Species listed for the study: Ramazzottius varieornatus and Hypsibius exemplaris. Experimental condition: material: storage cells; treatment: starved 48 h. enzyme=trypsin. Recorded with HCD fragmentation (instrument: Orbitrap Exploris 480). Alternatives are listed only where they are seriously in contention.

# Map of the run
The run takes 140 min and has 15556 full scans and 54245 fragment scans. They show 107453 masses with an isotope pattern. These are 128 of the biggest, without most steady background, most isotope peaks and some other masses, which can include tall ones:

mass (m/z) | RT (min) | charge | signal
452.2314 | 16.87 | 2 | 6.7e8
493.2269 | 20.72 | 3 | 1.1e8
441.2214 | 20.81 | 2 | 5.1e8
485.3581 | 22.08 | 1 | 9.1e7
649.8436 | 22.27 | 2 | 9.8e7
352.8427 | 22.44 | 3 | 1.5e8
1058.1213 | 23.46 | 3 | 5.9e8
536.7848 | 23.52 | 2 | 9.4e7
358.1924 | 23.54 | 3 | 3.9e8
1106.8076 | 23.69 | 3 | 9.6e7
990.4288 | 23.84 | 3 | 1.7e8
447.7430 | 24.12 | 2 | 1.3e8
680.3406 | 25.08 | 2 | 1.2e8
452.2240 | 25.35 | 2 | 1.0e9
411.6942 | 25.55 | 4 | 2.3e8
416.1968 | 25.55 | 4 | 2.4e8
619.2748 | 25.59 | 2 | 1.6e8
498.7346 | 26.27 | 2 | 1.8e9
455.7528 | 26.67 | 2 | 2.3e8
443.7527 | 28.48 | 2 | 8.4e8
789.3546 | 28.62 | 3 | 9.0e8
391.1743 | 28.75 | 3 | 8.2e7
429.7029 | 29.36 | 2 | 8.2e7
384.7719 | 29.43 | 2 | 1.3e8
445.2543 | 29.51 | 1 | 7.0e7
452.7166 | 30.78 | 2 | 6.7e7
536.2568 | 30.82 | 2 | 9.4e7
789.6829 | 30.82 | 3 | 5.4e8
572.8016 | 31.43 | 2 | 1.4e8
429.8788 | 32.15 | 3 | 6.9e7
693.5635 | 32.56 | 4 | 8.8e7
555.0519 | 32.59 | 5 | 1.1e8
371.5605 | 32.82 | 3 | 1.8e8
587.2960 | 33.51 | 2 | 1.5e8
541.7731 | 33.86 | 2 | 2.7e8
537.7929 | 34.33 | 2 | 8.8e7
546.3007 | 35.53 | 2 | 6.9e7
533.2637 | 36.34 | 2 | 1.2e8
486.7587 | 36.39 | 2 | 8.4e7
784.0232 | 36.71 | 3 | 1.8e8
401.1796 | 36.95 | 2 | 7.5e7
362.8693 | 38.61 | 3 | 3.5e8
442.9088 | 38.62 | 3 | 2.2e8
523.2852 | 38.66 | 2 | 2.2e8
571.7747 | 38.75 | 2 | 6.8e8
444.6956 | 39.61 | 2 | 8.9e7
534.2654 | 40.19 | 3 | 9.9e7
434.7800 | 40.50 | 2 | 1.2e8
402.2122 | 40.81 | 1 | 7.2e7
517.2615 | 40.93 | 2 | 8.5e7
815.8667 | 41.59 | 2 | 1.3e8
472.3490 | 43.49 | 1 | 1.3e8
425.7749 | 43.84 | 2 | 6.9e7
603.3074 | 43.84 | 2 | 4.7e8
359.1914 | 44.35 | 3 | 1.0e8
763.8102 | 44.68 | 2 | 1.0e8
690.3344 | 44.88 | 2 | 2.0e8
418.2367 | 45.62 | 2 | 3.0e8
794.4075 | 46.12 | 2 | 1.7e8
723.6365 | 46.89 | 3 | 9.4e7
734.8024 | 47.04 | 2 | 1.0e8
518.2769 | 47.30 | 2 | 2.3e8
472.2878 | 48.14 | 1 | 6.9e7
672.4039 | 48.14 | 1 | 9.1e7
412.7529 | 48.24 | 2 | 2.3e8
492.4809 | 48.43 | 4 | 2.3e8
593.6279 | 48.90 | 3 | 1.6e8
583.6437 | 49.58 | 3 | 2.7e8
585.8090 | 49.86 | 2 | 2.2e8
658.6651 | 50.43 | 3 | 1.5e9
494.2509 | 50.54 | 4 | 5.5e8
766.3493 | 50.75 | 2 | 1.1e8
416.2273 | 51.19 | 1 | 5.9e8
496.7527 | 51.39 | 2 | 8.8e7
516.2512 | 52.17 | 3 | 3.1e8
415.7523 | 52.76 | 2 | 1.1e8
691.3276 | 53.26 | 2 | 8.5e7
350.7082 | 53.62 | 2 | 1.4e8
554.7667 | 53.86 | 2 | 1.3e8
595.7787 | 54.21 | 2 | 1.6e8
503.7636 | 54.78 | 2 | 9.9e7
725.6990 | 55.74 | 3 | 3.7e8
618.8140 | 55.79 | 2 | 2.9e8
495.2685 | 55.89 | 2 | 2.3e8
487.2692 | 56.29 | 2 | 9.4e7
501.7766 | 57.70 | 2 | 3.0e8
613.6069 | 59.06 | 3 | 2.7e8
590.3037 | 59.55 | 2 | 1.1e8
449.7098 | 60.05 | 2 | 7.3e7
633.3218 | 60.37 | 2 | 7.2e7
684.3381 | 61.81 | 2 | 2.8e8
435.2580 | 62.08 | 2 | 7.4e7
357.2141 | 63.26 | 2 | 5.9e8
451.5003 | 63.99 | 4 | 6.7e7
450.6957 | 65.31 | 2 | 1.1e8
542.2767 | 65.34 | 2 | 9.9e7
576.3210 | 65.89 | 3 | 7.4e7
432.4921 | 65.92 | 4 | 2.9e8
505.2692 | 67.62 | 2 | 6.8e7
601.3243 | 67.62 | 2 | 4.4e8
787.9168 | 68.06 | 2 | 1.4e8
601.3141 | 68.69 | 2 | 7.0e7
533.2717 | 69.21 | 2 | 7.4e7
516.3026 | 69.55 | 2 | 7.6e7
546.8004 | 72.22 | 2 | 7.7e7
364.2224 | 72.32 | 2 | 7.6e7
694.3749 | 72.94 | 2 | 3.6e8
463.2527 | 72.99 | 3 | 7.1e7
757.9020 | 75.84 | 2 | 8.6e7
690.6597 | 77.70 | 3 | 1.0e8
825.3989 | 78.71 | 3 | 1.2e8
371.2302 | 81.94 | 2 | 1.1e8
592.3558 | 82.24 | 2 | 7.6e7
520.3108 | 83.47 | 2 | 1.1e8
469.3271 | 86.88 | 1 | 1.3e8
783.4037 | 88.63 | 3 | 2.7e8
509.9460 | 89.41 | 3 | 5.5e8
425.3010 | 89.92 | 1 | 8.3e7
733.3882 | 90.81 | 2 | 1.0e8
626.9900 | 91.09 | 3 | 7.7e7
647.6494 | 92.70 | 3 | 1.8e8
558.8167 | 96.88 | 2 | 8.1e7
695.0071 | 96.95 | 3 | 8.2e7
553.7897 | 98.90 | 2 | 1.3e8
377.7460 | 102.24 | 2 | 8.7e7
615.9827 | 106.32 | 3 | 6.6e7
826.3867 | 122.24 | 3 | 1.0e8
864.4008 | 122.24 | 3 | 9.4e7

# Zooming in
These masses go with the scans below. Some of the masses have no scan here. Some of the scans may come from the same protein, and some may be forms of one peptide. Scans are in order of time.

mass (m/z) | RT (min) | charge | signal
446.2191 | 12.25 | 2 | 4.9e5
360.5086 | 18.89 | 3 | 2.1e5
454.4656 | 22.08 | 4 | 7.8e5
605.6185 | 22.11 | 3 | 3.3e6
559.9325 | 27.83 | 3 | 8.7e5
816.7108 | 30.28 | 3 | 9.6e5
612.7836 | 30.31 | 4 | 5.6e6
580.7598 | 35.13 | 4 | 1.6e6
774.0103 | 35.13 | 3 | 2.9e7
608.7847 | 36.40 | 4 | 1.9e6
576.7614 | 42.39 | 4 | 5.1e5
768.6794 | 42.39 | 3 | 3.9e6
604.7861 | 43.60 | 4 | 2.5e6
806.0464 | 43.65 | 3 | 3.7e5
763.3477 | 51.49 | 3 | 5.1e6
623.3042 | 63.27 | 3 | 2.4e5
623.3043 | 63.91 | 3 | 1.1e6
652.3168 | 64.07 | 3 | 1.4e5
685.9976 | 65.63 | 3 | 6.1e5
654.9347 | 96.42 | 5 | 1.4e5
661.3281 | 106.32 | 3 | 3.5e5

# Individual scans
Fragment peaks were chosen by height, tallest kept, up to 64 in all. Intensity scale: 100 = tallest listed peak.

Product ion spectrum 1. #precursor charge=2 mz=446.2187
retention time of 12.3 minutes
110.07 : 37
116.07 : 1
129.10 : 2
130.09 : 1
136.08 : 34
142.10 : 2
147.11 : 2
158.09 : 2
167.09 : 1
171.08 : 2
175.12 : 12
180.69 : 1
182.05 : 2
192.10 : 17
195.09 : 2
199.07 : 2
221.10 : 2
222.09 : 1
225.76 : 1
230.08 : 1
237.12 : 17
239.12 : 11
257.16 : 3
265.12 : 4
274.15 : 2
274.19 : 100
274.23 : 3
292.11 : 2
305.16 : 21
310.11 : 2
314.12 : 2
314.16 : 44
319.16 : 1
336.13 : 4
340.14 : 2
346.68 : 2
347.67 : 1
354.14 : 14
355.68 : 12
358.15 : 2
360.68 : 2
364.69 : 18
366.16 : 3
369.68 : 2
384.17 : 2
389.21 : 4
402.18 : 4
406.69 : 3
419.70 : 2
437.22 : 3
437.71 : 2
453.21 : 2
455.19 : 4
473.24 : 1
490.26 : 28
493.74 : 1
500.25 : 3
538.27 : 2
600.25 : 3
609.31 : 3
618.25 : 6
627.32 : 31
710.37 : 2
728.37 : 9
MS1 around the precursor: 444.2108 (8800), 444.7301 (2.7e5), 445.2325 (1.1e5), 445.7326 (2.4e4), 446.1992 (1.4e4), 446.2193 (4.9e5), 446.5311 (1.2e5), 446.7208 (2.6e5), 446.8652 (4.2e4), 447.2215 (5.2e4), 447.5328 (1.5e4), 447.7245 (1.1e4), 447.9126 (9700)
Ion assignments:
175.12: y1
274.19: y2
389.21: y3
490.26: y4
627.32: y5
314.16: y5++
728.37: y6
364.69: y6++
265.12: b2
402.18: b3
618.25: b5
158.09: y1-NH3
257.16: y2-NH3
473.24: y4-NH3
609.31: y5-H2O
305.16: y5-H2O++
355.68: y6-H2O++
384.17: b3-H2O
600.25: b5-H2O
237.12: a2
437.22: p-H2O++
221.10: int(TH-H2O)
239.12: int(TH)
336.13: int(HTD-H2O)
354.14: int(HTD)
453.21: int(HTDV)
455.19: int(THTD)
110.07: immonium H
136.08: immonium Y
Possible peptides:
- YTHTDVR (confidence 0.99)
Source protein: CAHS8 (RvY_03957-1, A0A1D1UQN2)

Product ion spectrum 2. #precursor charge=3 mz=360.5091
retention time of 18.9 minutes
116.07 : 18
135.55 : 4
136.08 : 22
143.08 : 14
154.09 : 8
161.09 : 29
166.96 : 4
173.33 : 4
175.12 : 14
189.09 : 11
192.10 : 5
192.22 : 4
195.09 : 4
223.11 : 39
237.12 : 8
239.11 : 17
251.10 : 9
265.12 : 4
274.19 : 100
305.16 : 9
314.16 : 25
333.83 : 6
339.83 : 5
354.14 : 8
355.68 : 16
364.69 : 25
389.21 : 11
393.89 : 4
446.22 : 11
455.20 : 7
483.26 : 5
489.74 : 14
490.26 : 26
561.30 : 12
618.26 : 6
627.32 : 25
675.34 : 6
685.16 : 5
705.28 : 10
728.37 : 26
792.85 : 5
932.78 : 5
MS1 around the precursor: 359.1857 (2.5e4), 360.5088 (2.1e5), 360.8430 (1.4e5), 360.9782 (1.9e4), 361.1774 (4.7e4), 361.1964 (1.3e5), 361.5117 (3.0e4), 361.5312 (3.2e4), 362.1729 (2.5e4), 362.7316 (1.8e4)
Relative to scan 1, the neutral mass is about 188.08 Da heavier. Shared peaks include scan 1's y1, y2, y3, y4, y5, y5++, y6 and y6++.
Ion assignments:
175.12: y1
274.19: y2
389.21: y3
490.26: y4
627.32: y5
314.16: y5++
728.37: y6
364.69: y6++
446.22: y7++
489.74: y8++
189.09: b2
237.12: y4-NH3++
305.16: y5-H2O++
355.68: y6-H2O++
161.09: a2
223.11: int(SY-CO)
239.11: int(TH)
251.10: int(SY)
265.12: int(YT)
354.14: int(HTD)
136.08: immonium Y
Possible peptides:
- TSYTHTDVR (confidence 0.99)
Source protein: CAHS8 (RvY_03957-1, A0A1D1UQN2)

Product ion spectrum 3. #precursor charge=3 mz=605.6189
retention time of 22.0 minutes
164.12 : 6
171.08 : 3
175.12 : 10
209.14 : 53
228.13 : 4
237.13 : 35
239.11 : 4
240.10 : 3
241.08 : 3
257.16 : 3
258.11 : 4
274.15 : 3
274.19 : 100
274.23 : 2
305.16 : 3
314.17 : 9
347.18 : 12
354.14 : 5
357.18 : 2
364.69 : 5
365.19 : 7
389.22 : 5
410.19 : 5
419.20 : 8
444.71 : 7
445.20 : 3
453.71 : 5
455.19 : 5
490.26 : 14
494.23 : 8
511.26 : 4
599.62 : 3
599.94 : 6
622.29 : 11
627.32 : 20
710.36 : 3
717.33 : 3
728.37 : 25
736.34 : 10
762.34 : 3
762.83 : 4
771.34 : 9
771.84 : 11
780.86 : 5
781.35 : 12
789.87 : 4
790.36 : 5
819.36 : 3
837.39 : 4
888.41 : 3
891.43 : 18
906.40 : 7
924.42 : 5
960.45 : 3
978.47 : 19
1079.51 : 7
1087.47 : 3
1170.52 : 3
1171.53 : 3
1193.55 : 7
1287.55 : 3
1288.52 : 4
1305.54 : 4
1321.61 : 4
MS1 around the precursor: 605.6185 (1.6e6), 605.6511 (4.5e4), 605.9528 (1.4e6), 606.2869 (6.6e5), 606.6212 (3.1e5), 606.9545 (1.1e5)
Compared with scan 2, this peptide measures about 735.33 Da heavier. Shared peaks include scan 2's y1, y2, y3, y4, y5, y5++, y6 and y6++. Shifted by that mass: scan 2's b2 to 924.42 (b8 here).
Ion assignments:
175.12: y1
274.19: y2
389.22: y3
490.26: y4
627.32: y5
314.17: y5++
728.37: y6
364.69: y6++
891.43: y7
978.47: y8
1079.51: y9
1193.55: y10
1321.61: y11
789.87: y13++
237.13: b2
365.19: b3
494.23: b4
622.29: b5
736.34: b6
837.39: b7
419.20: b7++
924.42: b8
1087.47: b9
771.34: b13++
257.16: y2-NH3
305.16: y5-H2O++
710.36: y6-H2O
960.45: y8-H2O
717.33: y12-NH3++
780.86: y13-H2O++
781.35: y13-NH3++
347.18: b3-H2O
819.36: b7-H2O
410.19: b7-H2O++
906.40: b8-H2O
453.71: b8-H2O++
1170.52: b10-H2O
762.34: b13-H2O++
762.83: b13-NH3++
209.14: a2
599.62: p-H2O+++
599.94: p-NH3+++
228.13: int(VQ)
239.11: int(TH)
240.10: int(QE-H2O)
258.11: int(QE)
354.14: int(HTD)
357.18: int(VQE)
455.19: int(THTD)
771.84: b13++ M+1
1171.53: b10-H2O M+1
Possible peptides:
- HVQEQNTSYTHTDVR (confidence 0.99)
Source protein: CAHS8 (RvY_03957-1, A0A1D1UQN2)

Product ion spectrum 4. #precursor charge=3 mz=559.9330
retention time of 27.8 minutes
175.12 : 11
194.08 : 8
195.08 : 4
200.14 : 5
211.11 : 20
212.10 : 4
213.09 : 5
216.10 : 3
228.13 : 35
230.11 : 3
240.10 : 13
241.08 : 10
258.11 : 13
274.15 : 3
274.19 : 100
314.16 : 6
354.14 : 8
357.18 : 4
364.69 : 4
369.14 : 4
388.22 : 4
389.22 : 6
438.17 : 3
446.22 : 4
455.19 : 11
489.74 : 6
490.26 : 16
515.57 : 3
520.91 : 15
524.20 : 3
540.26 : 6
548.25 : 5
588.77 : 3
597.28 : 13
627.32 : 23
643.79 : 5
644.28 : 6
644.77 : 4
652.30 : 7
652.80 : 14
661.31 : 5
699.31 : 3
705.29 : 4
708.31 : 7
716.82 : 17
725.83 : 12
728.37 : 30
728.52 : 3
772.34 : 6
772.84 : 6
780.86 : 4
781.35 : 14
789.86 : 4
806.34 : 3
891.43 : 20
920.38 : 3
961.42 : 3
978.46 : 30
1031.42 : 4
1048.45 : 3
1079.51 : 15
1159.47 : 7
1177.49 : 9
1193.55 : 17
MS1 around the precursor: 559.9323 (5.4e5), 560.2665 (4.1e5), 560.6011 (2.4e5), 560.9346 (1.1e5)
Compared with scan 3, this peptide measures about 137.06 Da lighter. Recurring here: scan 3's y5++, y6, y6++, y7, y8, y9, y10 and y13++. Shifted by that mass: scan 3's b3 to 228.13 (b2 here), b4 to 357.18 (b3 here).
Ion assignments:
175.12: y1
274.19: y2
389.22: y3
490.26: y4
627.32: y5
314.16: y5++
728.37: y6
364.69: y6++
891.43: y7
446.22: y7++
978.46: y8
489.74: y8++
1079.51: y9
540.26: y9++
1193.55: y10
597.28: y10++
661.31: y11++
725.83: y12++
789.86: y13++
228.13: b2
357.18: b3
588.77: y10-NH3++
652.30: y11-H2O++
652.80: y11-NH3++
716.82: y12-H2O++
780.86: y13-H2O++
781.35: y13-NH3++
211.11: b2-NH3
200.14: a2
216.10: int(NT)
230.11: int(QE-CO)
240.10: int(QE-H2O)
258.11: int(QE)
354.14: int(HTD)
455.19: int(THTD)
Possible peptides:
- VQEQNTSYTHTDVR (confidence 0.99)
Source protein: CAHS8 (RvY_03957-1, A0A1D1UQN2)

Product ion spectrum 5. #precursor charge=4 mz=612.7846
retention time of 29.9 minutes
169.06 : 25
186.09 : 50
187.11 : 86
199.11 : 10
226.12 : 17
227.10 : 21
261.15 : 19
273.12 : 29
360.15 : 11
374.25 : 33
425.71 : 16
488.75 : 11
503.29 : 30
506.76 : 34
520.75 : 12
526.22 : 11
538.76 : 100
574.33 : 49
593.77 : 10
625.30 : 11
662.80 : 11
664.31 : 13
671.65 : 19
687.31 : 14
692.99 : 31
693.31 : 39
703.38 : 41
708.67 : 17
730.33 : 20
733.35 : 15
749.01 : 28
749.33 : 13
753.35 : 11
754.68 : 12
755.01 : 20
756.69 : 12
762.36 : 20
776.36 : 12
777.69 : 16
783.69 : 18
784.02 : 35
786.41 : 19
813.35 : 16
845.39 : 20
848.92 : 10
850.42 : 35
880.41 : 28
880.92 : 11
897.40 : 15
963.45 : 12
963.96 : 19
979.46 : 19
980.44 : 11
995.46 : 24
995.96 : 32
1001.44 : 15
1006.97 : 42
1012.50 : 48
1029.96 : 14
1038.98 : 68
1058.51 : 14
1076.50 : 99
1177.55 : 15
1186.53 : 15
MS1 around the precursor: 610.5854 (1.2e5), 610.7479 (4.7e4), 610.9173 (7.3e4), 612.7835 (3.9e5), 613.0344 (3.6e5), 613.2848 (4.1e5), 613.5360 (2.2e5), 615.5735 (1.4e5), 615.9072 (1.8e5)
Ion assignments:
374.25: y3
503.29: y4
574.33: y5
703.38: y6
850.42: y7
425.71: y7++
979.46: y8
1076.50: y9
538.76: y9++
1177.55: y10
662.80: y11++
776.36: y13++
880.41: y15++
995.46: y17++
1038.98: y18++
692.99: y18+++
754.68: y20+++
783.69: y21+++
187.11: b2
897.40: b9
786.41: y7-CH4SO
1058.51: y9-H2O
506.76: y9-CH4SO++
963.45: y17-CH4SO++
1006.97: y18-CH4SO++
1029.96: y18-H2O++
226.12: b3-H2O
186.09: int(GQ)
199.11: int(TP)
227.10: int(PE)
273.12: int(SGQ)
360.15: int(SGQS)
784.02: y21+++ M+1
995.96: y17++ M+1
Possible peptides:
- VSGQSTEAHVQM(ox)TPEM(ox)EAEARK (confidence 0.99)
Source protein: CAHS8 (RvY_03957-1, A0A1D1UQN2)

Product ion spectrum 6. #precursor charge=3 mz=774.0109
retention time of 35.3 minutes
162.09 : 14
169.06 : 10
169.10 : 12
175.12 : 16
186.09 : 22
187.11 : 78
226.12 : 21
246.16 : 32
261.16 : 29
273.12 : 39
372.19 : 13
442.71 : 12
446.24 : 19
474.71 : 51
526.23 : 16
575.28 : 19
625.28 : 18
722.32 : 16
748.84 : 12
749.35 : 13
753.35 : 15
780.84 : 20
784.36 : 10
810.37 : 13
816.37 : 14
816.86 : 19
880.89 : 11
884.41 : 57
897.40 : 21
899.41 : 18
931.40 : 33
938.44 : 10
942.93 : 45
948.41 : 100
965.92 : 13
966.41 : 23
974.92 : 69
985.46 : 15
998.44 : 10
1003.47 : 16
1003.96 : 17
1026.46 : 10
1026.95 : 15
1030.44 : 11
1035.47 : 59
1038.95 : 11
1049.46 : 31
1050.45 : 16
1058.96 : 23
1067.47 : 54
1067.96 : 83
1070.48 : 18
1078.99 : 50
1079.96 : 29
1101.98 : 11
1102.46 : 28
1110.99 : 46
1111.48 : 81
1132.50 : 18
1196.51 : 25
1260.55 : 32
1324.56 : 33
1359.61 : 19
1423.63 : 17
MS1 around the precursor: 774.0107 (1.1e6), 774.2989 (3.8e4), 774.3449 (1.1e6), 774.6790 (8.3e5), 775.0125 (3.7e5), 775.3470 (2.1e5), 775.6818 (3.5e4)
Against scan 5, this peptide measures about 128.10 Da lighter. Shared peaks include that scan's b2 and b9. Moved by the same mass: that scan's y3 to 246.16 (y2 here), y5 to 446.24 (y4 here), y6 to 575.28 (y5 here), y7 to 722.32 (y6 here), y9 to 948.41 (y8 here).
Ion assignments:
175.12: y1
246.16: y2
446.24: y4
575.28: y5
722.32: y6
948.41: y8
474.71: y8++
1049.46: y9
1196.51: y10
1324.56: y11
1423.63: y12
780.84: y13++
816.37: y14++
880.89: y15++
931.40: y16++
974.92: y17++
1038.95: y18++
1067.47: y19++
1110.99: y20++
187.11: b2
372.19: b4
897.40: b9
884.41: y8-CH4SO
442.71: y8-CH4SO++
985.46: y9-CH4SO
1132.50: y10-CH4SO
1260.55: y11-CH4SO
748.84: y13-CH4SO++
784.36: y14-CH4SO++
899.41: y16-CH4SO++
942.93: y17-CH4SO++
965.92: y17-H2O++
966.41: y17-NH3++
1030.44: y18-NH3++
1058.96: y19-NH3++
1078.99: y20-CH4SO++
1101.98: y20-H2O++
1102.46: y20-NH3++
169.10: b2-H2O
226.12: b3-H2O
186.09: int(GQ)
273.12: int(SGQ)
749.35: y13-CH4SO++ M+1
816.86: y14++ M+1
Possible peptides:
- VSGQSTEAHVQM(ox)TPEM(ox)EAEAR (confidence 0.99)
Source protein: CAHS8 (RvY_03957-1, A0A1D1UQN2)

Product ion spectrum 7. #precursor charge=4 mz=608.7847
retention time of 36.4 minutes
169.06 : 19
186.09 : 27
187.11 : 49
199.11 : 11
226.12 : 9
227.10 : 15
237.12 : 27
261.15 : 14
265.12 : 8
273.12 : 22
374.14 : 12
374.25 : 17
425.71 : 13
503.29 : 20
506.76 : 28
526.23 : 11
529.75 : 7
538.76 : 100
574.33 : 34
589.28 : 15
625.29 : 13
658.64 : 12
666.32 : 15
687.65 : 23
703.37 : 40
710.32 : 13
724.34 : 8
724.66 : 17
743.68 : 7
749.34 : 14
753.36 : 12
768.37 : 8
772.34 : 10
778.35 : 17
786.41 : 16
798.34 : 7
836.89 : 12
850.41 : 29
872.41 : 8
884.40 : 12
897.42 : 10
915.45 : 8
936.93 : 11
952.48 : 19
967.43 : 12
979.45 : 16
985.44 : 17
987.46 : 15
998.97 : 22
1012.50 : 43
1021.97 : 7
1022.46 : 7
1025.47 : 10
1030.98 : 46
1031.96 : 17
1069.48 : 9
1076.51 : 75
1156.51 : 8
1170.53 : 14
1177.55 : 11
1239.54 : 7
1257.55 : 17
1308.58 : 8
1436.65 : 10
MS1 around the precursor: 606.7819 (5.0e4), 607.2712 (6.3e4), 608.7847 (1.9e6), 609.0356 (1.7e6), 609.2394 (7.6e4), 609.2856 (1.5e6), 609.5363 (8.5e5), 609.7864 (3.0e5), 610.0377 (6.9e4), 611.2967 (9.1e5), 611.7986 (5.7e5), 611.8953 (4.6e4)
Relative to scan 5, the neutral mass is about 16.00 Da lighter. Shared peaks include scan 5's y5, y6, y7, y7++, y8, y9, y9++ and y10. Shifted by that mass, divided by the ion's charge: that scan's y13++ to 768.37, y15++ to 872.41, y17++ to 987.46, y18++ to 1030.98, y18+++ to 687.65.
Ion assignments:
374.25: y3
503.29: y4
574.33: y5
703.37: y6
850.41: y7
425.71: y7++
979.45: y8
1076.51: y9
538.76: y9++
1177.55: y10
589.28: y10++
1308.58: y11
1436.65: y12
768.37: y13++
836.89: y14++
872.41: y15++
936.93: y16++
987.46: y17++
658.64: y17+++
1030.98: y18++
687.65: y18+++
749.34: y20+++
778.35: y21+++
187.11: b2
786.41: y7-CH4SO
915.45: y8-CH4SO
1012.50: y9-CH4SO
506.76: y9-CH4SO++
529.75: y9-H2O++
710.32: y12-NH3++
998.97: y18-CH4SO++
1021.97: y18-H2O++
1022.46: y18-NH3++
226.12: b3-H2O
186.09: int(GQ)
199.11: int(TP)
227.10: int(PE)
273.12: int(SGQ)
374.14: int(PEM(ox))
Possible peptides:
- VSGQSTEAHVQMTPEM(ox)EAEARK (confidence 0.99)
Source protein: CAHS8 (RvY_03957-1, A0A1D1UQN2)

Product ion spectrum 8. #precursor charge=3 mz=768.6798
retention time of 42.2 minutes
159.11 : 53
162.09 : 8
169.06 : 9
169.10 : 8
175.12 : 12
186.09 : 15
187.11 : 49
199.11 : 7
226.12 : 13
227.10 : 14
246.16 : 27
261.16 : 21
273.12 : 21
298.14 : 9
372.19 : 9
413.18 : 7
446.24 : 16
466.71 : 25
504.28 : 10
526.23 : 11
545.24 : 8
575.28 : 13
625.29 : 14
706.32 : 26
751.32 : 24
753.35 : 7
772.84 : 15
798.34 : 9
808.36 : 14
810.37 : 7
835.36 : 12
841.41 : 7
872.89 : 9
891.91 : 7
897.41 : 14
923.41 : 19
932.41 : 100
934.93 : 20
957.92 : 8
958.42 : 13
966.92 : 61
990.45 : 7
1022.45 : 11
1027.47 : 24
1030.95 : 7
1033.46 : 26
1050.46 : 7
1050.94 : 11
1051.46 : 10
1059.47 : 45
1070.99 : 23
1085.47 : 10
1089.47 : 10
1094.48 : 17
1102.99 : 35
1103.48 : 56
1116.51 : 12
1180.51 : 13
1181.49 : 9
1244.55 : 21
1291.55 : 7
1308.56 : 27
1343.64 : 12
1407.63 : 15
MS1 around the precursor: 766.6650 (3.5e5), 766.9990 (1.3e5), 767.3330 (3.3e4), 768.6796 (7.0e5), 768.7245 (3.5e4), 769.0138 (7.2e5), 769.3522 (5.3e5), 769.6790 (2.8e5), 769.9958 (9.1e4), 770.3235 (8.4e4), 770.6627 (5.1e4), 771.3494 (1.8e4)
Compared with scan 6, this peptide measures about 15.99 Da lighter. Shared peaks include that scan's b2, b4, b9, y1, y2, y4 and y5. Shifted by that mass, divided by the ion's charge: that scan's y6 to 706.32, y8 to 932.41, y8++ to 466.71, y9 to 1033.46, y10 to 1180.51.
Ion assignments:
175.12: y1
246.16: y2
446.24: y4
575.28: y5
706.32: y6
835.36: y7
932.41: y8
466.71: y8++
1033.46: y9
1180.51: y10
1308.56: y11
1407.63: y12
772.84: y13++
808.36: y14++
872.89: y15++
923.41: y16++
966.92: y17++
1030.95: y18++
1059.47: y19++
1102.99: y20++
187.11: b2
372.19: b4
897.41: b9
1116.51: y10-CH4SO
1291.55: y11-NH3
934.93: y17-CH4SO++
957.92: y17-H2O++
958.42: y17-NH3++
1022.45: y18-NH3++
1027.47: y19-CH4SO++
1050.46: y19-H2O++
1070.99: y20-CH4SO++
1094.48: y20-NH3++
169.10: b2-H2O
226.12: b3-H2O
159.11: a2
186.09: int(GQ)
199.11: int(TP)
227.10: int(PE)
273.12: int(SGQ)
Possible peptides:
- VSGQSTEAHVQM(ox)TPEMEAEAR (confidence 0.99)
Source protein: CAHS8 (RvY_03957-1, A0A1D1UQN2)

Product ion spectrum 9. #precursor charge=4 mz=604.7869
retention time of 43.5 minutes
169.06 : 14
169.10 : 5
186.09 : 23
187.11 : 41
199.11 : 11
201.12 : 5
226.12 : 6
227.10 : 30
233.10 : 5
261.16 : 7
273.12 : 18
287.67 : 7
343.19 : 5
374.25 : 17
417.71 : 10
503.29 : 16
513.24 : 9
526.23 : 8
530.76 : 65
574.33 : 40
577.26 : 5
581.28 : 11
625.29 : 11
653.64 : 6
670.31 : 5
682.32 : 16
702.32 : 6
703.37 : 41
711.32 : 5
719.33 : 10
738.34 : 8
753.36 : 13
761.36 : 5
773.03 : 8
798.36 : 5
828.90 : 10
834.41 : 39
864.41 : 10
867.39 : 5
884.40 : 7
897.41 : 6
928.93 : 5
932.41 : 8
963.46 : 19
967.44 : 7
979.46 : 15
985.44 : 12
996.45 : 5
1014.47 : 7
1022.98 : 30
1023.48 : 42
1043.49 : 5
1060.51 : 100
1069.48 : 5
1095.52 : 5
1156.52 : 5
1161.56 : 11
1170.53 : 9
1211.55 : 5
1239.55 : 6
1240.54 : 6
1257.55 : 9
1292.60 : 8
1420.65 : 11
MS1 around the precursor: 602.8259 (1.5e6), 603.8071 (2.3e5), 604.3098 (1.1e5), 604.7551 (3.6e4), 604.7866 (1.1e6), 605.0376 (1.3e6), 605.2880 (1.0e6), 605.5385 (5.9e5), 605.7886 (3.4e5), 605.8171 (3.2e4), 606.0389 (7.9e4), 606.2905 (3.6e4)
Compared with scan 7, this peptide measures about 15.99 Da lighter. Shared peaks include scan 7's b2, y3, y4, y5 and y6. Shifted by that mass, divided by the ion's charge: that scan's y7 to 834.41, y7++ to 417.71, y8 to 963.46, y9 to 1060.51, y9++ to 530.76.
Ion assignments:
374.25: y3
503.29: y4
574.33: y5
287.67: y5++
703.37: y6
834.41: y7
417.71: y7++
963.46: y8
1060.51: y9
530.76: y9++
1161.56: y10
581.28: y10++
1292.60: y11
1420.65: y12
828.90: y14++
864.41: y15++
928.93: y16++
979.46: y17++
1022.98: y18++
682.32: y18+++
773.03: y21+++
187.11: b2
897.41: b9
343.19: y6-H2O++
1043.49: y9-NH3
702.32: y12-NH3++
1014.47: y18-NH3++
169.10: b2-H2O
226.12: b3-H2O
670.31: b13-NH3++
186.09: int(GQ)
199.11: int(TP)
227.10: int(PE)
233.10: int(MT)
273.12: int(SGQ)
1023.48: y18++ M+1
Possible peptides:
- VSGQSTEAHVQMTPEMEAEARK (confidence 0.99)
Source protein: CAHS8 (RvY_03957-1, A0A1D1UQN2)

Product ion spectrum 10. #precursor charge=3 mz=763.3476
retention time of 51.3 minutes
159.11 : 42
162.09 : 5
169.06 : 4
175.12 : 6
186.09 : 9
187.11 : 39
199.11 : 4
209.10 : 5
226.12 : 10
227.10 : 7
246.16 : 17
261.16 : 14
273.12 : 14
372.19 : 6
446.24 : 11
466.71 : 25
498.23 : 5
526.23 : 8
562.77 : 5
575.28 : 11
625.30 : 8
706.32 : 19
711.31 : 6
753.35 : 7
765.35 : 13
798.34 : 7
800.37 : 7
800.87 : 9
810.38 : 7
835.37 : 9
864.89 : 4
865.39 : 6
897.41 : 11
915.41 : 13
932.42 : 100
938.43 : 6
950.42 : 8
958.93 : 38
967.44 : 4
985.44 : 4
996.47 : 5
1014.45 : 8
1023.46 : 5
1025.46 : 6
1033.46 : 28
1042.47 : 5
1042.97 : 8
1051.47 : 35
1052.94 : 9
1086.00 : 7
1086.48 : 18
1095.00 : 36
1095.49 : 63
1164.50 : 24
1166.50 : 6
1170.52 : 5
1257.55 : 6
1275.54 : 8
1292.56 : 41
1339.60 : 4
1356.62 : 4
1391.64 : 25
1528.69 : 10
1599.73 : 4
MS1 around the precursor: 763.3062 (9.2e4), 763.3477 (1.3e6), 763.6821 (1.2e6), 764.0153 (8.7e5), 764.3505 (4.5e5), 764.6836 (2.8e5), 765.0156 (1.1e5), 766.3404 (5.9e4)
Relative to scan 8, this peptide measures about 16.00 Da lighter. The peaks in common include that scan's y2, y4, y5, y6, y7, y8, y8++ and y9. Shifted by that mass, divided by the ion's charge: that scan's y10 to 1164.50, y11 to 1292.56, y12 to 1391.64, y14++ to 800.37, y15++ to 864.89.
Ion assignments:
175.12: y1
246.16: y2
446.24: y4
575.28: y5
706.32: y6
835.37: y7
932.42: y8
466.71: y8++
1033.46: y9
1164.50: y10
1292.56: y11
1391.64: y12
1528.69: y13
1599.73: y14
800.37: y14++
864.89: y15++
915.41: y16++
958.93: y17++
1051.47: y19++
187.11: b2
372.19: b4
897.41: b9
996.47: b10
562.77: b11++
1356.62: b13
1275.54: y11-NH3
950.42: y17-NH3++
1014.45: y18-NH3++
1042.47: y19-H2O++
1086.48: y20-NH3++
226.12: b3-H2O
1339.60: b13-NH3
159.11: a2
186.09: int(GQ)
199.11: int(TP)
209.10: int(AH)
227.10: int(PE)
273.12: int(SGQ)
800.87: y14++ M+1
865.39: y15++ M+1
1042.97: y19-H2O++ M+1
Possible peptides:
- VSGQSTEAHVQMTPEMEAEAR (confidence 0.99)
Source protein: CAHS8 (RvY_03957-1, A0A1D1UQN2)

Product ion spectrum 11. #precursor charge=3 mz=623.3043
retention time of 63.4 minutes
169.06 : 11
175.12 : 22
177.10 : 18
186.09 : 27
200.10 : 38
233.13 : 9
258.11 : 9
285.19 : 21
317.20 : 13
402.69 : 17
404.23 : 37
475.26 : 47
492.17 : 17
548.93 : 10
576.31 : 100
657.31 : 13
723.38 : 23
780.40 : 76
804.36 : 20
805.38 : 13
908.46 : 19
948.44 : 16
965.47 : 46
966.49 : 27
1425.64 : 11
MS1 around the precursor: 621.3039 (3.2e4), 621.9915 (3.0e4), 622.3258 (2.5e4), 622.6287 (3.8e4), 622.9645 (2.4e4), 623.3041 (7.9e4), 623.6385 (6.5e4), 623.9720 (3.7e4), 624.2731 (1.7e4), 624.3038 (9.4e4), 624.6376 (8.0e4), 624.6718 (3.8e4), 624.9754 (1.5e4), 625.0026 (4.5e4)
Ion assignments:
175.12: y1
317.20: y3
404.23: y4
475.26: y5
576.31: y6
723.38: y7
780.40: y8
908.46: y9
965.47: y10
200.10: b3
657.31: b7
804.36: b8
186.09: int(GQ)
258.11: int(EQ)
492.17: int(SEQM(ox))
Possible peptides:
- AAGLSEQM(ox)VGQGFTASAAR (confidence 0.99)
Source protein: CAHS8 (RvY_03957-1, A0A1D1UQN2)

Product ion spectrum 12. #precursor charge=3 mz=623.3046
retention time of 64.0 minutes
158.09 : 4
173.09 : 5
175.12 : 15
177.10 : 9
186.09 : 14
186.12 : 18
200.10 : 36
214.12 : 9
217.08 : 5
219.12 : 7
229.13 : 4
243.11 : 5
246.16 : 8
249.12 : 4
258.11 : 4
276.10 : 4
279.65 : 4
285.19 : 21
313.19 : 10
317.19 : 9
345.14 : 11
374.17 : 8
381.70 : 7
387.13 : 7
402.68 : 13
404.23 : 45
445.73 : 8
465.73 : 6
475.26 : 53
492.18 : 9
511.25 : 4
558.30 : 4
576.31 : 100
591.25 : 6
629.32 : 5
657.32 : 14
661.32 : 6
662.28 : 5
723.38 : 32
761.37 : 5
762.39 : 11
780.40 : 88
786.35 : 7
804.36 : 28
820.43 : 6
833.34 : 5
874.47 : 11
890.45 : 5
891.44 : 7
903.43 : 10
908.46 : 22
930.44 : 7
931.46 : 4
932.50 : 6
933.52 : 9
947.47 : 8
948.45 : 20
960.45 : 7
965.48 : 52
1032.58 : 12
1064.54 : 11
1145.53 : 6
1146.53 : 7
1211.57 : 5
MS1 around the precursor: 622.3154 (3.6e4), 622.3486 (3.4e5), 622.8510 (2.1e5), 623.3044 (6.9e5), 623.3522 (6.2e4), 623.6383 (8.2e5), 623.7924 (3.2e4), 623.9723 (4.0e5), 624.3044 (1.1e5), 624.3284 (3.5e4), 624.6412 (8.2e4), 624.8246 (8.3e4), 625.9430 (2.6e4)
Same precursor as scan 11. Recurring here: scan 11's y3, y4, y5, y6, y7, y8, y9 and y10.
Ion assignments:
175.12: y1
246.16: y2
317.19: y3
404.23: y4
475.26: y5
576.31: y6
723.38: y7
780.40: y8
908.46: y9
965.48: y10
1064.54: y11
200.10: b3
313.19: b4
657.32: b7
804.36: b8
903.43: b9
960.45: b10
1145.53: b12
158.09: y1-NH3
229.13: y2-NH3
558.30: y6-H2O
279.65: y6-H2O++
762.39: y8-H2O
381.70: y8-H2O++
890.45: y9-H2O
891.44: y9-NH3
445.73: y9-H2O++
947.47: y10-H2O
948.45: y10-NH3
661.32: y13-H2O++
511.25: b6-H2O
786.35: b8-H2O
285.19: a4
629.32: a7
173.09: int(TA)
186.09: int(GQ)
217.08: int(SE)
243.11: int(GQG)
249.12: int(FT)
258.11: int(EQ)
276.10: int(QM(ox))
345.14: int(SEQ)
492.18: int(SEQM(ox))
1146.53: b12 M+1
Possible peptides:
- AAGLSEQM(ox)VGQGFTASAAR (confidence 0.99)
Source protein: CAHS8 (RvY_03957-1, A0A1D1UQN2)

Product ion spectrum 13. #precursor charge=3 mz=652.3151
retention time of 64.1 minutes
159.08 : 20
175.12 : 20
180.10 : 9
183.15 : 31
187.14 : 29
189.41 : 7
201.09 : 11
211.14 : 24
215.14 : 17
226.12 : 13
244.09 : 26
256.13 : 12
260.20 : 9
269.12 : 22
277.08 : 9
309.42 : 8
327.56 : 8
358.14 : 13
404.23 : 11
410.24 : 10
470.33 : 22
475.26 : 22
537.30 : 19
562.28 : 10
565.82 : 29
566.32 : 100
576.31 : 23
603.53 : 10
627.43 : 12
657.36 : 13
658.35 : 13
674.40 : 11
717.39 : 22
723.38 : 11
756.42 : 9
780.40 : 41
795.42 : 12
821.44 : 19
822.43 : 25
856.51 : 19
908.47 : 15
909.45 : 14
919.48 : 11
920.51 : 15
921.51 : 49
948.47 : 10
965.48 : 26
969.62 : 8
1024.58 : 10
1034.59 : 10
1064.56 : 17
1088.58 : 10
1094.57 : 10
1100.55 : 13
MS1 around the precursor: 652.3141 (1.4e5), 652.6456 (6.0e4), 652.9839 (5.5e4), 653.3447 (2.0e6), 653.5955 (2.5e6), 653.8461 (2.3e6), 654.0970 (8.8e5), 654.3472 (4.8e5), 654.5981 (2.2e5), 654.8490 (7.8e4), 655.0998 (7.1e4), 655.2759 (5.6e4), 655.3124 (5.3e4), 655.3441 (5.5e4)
Compared with scan 12, the neutral mass is about 87.03 Da heavier. The peaks in common include that scan's y1, y4, y5, y6, y7, y8, y10 and y11.
Ion assignments:
175.12: y1
404.23: y4
475.26: y5
576.31: y6
723.38: y7
780.40: y8
965.48: y10
1064.56: y11
159.08: b2
269.12: b4-H2O
Possible peptides:
- SAAGLSEQM(ox)VGQGFTASAAR (confidence 0.99)
Source protein: CAHS8 (RvY_03957-1, A0A1D1UQN2)

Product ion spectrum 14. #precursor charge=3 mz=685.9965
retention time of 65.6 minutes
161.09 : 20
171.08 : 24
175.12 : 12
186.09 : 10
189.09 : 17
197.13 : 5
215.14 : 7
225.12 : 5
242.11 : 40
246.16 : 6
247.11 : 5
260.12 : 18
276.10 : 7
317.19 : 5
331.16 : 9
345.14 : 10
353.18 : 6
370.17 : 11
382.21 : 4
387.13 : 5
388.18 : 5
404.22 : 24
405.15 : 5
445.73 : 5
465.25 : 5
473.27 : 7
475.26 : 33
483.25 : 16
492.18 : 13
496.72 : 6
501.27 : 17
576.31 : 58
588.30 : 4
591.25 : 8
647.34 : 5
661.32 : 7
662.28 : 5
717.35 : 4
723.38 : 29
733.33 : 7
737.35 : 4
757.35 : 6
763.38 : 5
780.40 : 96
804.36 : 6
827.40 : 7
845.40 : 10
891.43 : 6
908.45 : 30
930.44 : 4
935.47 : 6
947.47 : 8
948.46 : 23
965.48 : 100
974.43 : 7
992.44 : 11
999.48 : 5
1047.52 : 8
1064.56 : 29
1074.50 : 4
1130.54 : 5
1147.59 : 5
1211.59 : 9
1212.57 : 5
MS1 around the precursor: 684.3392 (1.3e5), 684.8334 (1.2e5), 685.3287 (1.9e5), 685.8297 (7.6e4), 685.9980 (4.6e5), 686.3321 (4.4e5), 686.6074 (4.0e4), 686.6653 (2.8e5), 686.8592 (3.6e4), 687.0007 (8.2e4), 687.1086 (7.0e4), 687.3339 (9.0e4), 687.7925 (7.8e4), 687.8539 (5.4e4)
Compared with scan 13, this peptide measures about 101.04 Da heavier. Recurring here: that scan's y1, y4, y5, y6, y7, y8, y10 and y11. Moved by the same mass: that scan's b2 to 260.12 (b3 here).
Ion assignments:
175.12: y1
246.16: y2
317.19: y3
404.22: y4
475.26: y5
576.31: y6
723.38: y7
780.40: y8
908.45: y9
965.48: y10
1064.56: y11
1211.59: y12
189.09: b2
260.12: b3
331.16: b4
388.18: b5
501.27: b6
588.30: b7
717.35: b8
845.40: b9
992.44: b10
353.18: y7-H2O++
763.38: y8-NH3
891.43: y9-NH3
445.73: y9-H2O++
947.47: y10-H2O
948.46: y10-NH3
1047.52: y11-NH3
1147.59: y12-CH4SO
661.32: y13-H2O++
171.08: b2-H2O
242.11: b3-H2O
370.17: b5-H2O
483.25: b6-H2O
827.40: b9-H2O
974.43: b10-H2O
161.09: a2
473.27: a6
186.09: int(GQ)
247.11: int(M(ox)V)
276.10: int(QM(ox))
345.14: int(SEQ)
387.13: int(EQM(ox)-H2O)
405.15: int(EQM(ox))
492.18: int(SEQM(ox))
Possible peptides:
- TSAAGLSEQM(ox)VGQGFTASAAR (confidence 0.99)
Source protein: CAHS8 (RvY_03957-1, A0A1D1UQN2)

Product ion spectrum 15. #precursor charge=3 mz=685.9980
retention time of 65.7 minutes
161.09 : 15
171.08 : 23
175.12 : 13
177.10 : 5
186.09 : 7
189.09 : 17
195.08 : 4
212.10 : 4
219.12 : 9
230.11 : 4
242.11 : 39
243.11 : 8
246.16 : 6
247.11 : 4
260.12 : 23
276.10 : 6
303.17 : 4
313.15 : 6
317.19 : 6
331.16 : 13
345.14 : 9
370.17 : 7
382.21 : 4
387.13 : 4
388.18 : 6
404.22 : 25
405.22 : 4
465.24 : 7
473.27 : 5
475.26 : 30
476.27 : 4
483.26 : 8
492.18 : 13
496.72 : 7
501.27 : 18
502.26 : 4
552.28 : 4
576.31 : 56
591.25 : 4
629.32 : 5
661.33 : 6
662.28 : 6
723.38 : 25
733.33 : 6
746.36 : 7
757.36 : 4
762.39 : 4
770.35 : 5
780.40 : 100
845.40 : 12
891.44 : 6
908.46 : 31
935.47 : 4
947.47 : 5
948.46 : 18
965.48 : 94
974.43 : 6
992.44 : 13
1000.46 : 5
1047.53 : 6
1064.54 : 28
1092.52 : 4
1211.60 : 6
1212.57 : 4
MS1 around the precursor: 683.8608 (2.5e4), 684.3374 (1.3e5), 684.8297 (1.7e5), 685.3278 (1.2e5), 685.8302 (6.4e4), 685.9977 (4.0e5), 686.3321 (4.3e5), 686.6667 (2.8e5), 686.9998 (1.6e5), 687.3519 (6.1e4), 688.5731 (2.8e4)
Same precursor as scan 14 and at about the same time. Shared peaks include scan 14's y4, y5, y6, y7, y8, y9, y10 and y11.
Ion assignments:
175.12: y1
246.16: y2
317.19: y3
404.22: y4
475.26: y5
576.31: y6
723.38: y7
780.40: y8
908.46: y9
965.48: y10
1064.54: y11
189.09: b2
260.12: b3
331.16: b4
388.18: b5
501.27: b6
845.40: b9
992.44: b10
762.39: y8-H2O
891.44: y9-NH3
947.47: y10-H2O
948.46: y10-NH3
1047.53: y11-NH3
661.33: y13-H2O++
171.08: b2-H2O
242.11: b3-H2O
313.15: b4-H2O
370.17: b5-H2O
483.26: b6-H2O
974.43: b10-H2O
161.09: a2
303.17: a4
473.27: a6
186.09: int(GQ)
212.10: int(SAA-H2O)
219.12: int(M(ox)V-CO)
230.11: int(SAA)
247.11: int(M(ox)V)
276.10: int(QM(ox))
345.14: int(SEQ)
492.18: int(SEQM(ox))
Possible peptides:
- TSAAGLSEQM(ox)VGQGFTASAAR (confidence 0.99)
Source protein: CAHS8 (RvY_03957-1, A0A1D1UQN2)

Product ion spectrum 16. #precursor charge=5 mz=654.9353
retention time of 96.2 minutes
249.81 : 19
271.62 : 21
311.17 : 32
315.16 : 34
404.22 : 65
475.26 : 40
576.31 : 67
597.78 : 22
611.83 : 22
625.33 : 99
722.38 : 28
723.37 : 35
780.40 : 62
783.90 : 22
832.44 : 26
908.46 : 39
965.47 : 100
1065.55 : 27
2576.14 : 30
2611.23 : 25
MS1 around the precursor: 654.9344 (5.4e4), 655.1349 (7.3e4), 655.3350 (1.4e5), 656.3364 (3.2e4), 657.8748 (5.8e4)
Against scan 15, this peptide measures about 1214.67 Da heavier. Recurring here: scan 15's y4, y5, y6, y7, y8, y9 and y10.
Ion assignments:
404.22: y4
475.26: y5
576.31: y6
723.37: y7
780.40: y8
908.46: y9
965.47: y10
315.16: b3
625.33: b6
722.38: b7
597.78: y12-NH3++
Possible peptides:
- TNVPNVPPPVISTSAAGLSEQM(ox)VGQGFTASAAR (confidence 0.90)
Source protein: CAHS8 (RvY_03957-1, A0A1D1UQN2)

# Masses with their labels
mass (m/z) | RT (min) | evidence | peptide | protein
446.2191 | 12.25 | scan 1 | YTHTDVR | CAHS8 (A0A1D1UQN2)
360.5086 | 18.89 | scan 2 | TSYTHTDVR | CAHS8 (A0A1D1UQN2)
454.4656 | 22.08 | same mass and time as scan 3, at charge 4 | HVQEQNTSYTHTDVR | CAHS8 (A0A1D1UQN2)
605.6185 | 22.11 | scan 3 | HVQEQNTSYTHTDVR | CAHS8 (A0A1D1UQN2)
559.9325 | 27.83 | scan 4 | VQEQNTSYTHTDVR | CAHS8 (A0A1D1UQN2)
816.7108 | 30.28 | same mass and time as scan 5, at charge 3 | VSGQSTEAHVQM(ox)TPEM(ox)EAEARK | CAHS8 (A0A1D1UQN2)
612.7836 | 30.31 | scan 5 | VSGQSTEAHVQM(ox)TPEM(ox)EAEARK | CAHS8 (A0A1D1UQN2)
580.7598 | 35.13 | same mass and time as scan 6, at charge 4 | VSGQSTEAHVQM(ox)TPEM(ox)EAEAR | CAHS8 (A0A1D1UQN2)
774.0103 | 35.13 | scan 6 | VSGQSTEAHVQM(ox)TPEM(ox)EAEAR | CAHS8 (A0A1D1UQN2)
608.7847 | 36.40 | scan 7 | VSGQSTEAHVQMTPEM(ox)EAEARK | CAHS8 (A0A1D1UQN2)
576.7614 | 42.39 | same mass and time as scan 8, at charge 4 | VSGQSTEAHVQM(ox)TPEMEAEAR | CAHS8 (A0A1D1UQN2)
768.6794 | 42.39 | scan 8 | VSGQSTEAHVQM(ox)TPEMEAEAR | CAHS8 (A0A1D1UQN2)
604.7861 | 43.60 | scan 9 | VSGQSTEAHVQMTPEMEAEARK | CAHS8 (A0A1D1UQN2)
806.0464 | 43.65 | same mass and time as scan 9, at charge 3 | VSGQSTEAHVQMTPEMEAEARK | CAHS8 (A0A1D1UQN2)
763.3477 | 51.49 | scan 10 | VSGQSTEAHVQMTPEMEAEAR | CAHS8 (A0A1D1UQN2)
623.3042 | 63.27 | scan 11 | AAGLSEQM(ox)VGQGFTASAAR | CAHS8 (A0A1D1UQN2)
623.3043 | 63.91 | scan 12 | AAGLSEQM(ox)VGQGFTASAAR | CAHS8 (A0A1D1UQN2)
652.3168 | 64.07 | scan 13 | SAAGLSEQM(ox)VGQGFTASAAR | CAHS8 (A0A1D1UQN2)
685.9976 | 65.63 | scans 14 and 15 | TSAAGLSEQM(ox)VGQGFTASAAR | CAHS8 (A0A1D1UQN2)
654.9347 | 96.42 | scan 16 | TNVPNVPPPVISTSAAGLSEQM(ox)VGQGFTASAAR | CAHS8 (A0A1D1UQN2)
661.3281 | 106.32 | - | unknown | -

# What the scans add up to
- Scans 1, 2, 3, 4, 5, 6, 7, 8, 9, 10, 11, 12, 13, 14, 15 and 16: 10 peptides of CAHS8 (RvY_03957-1, A0A1D1UQN2). These scans cover residues 25-94 of its 222 residues.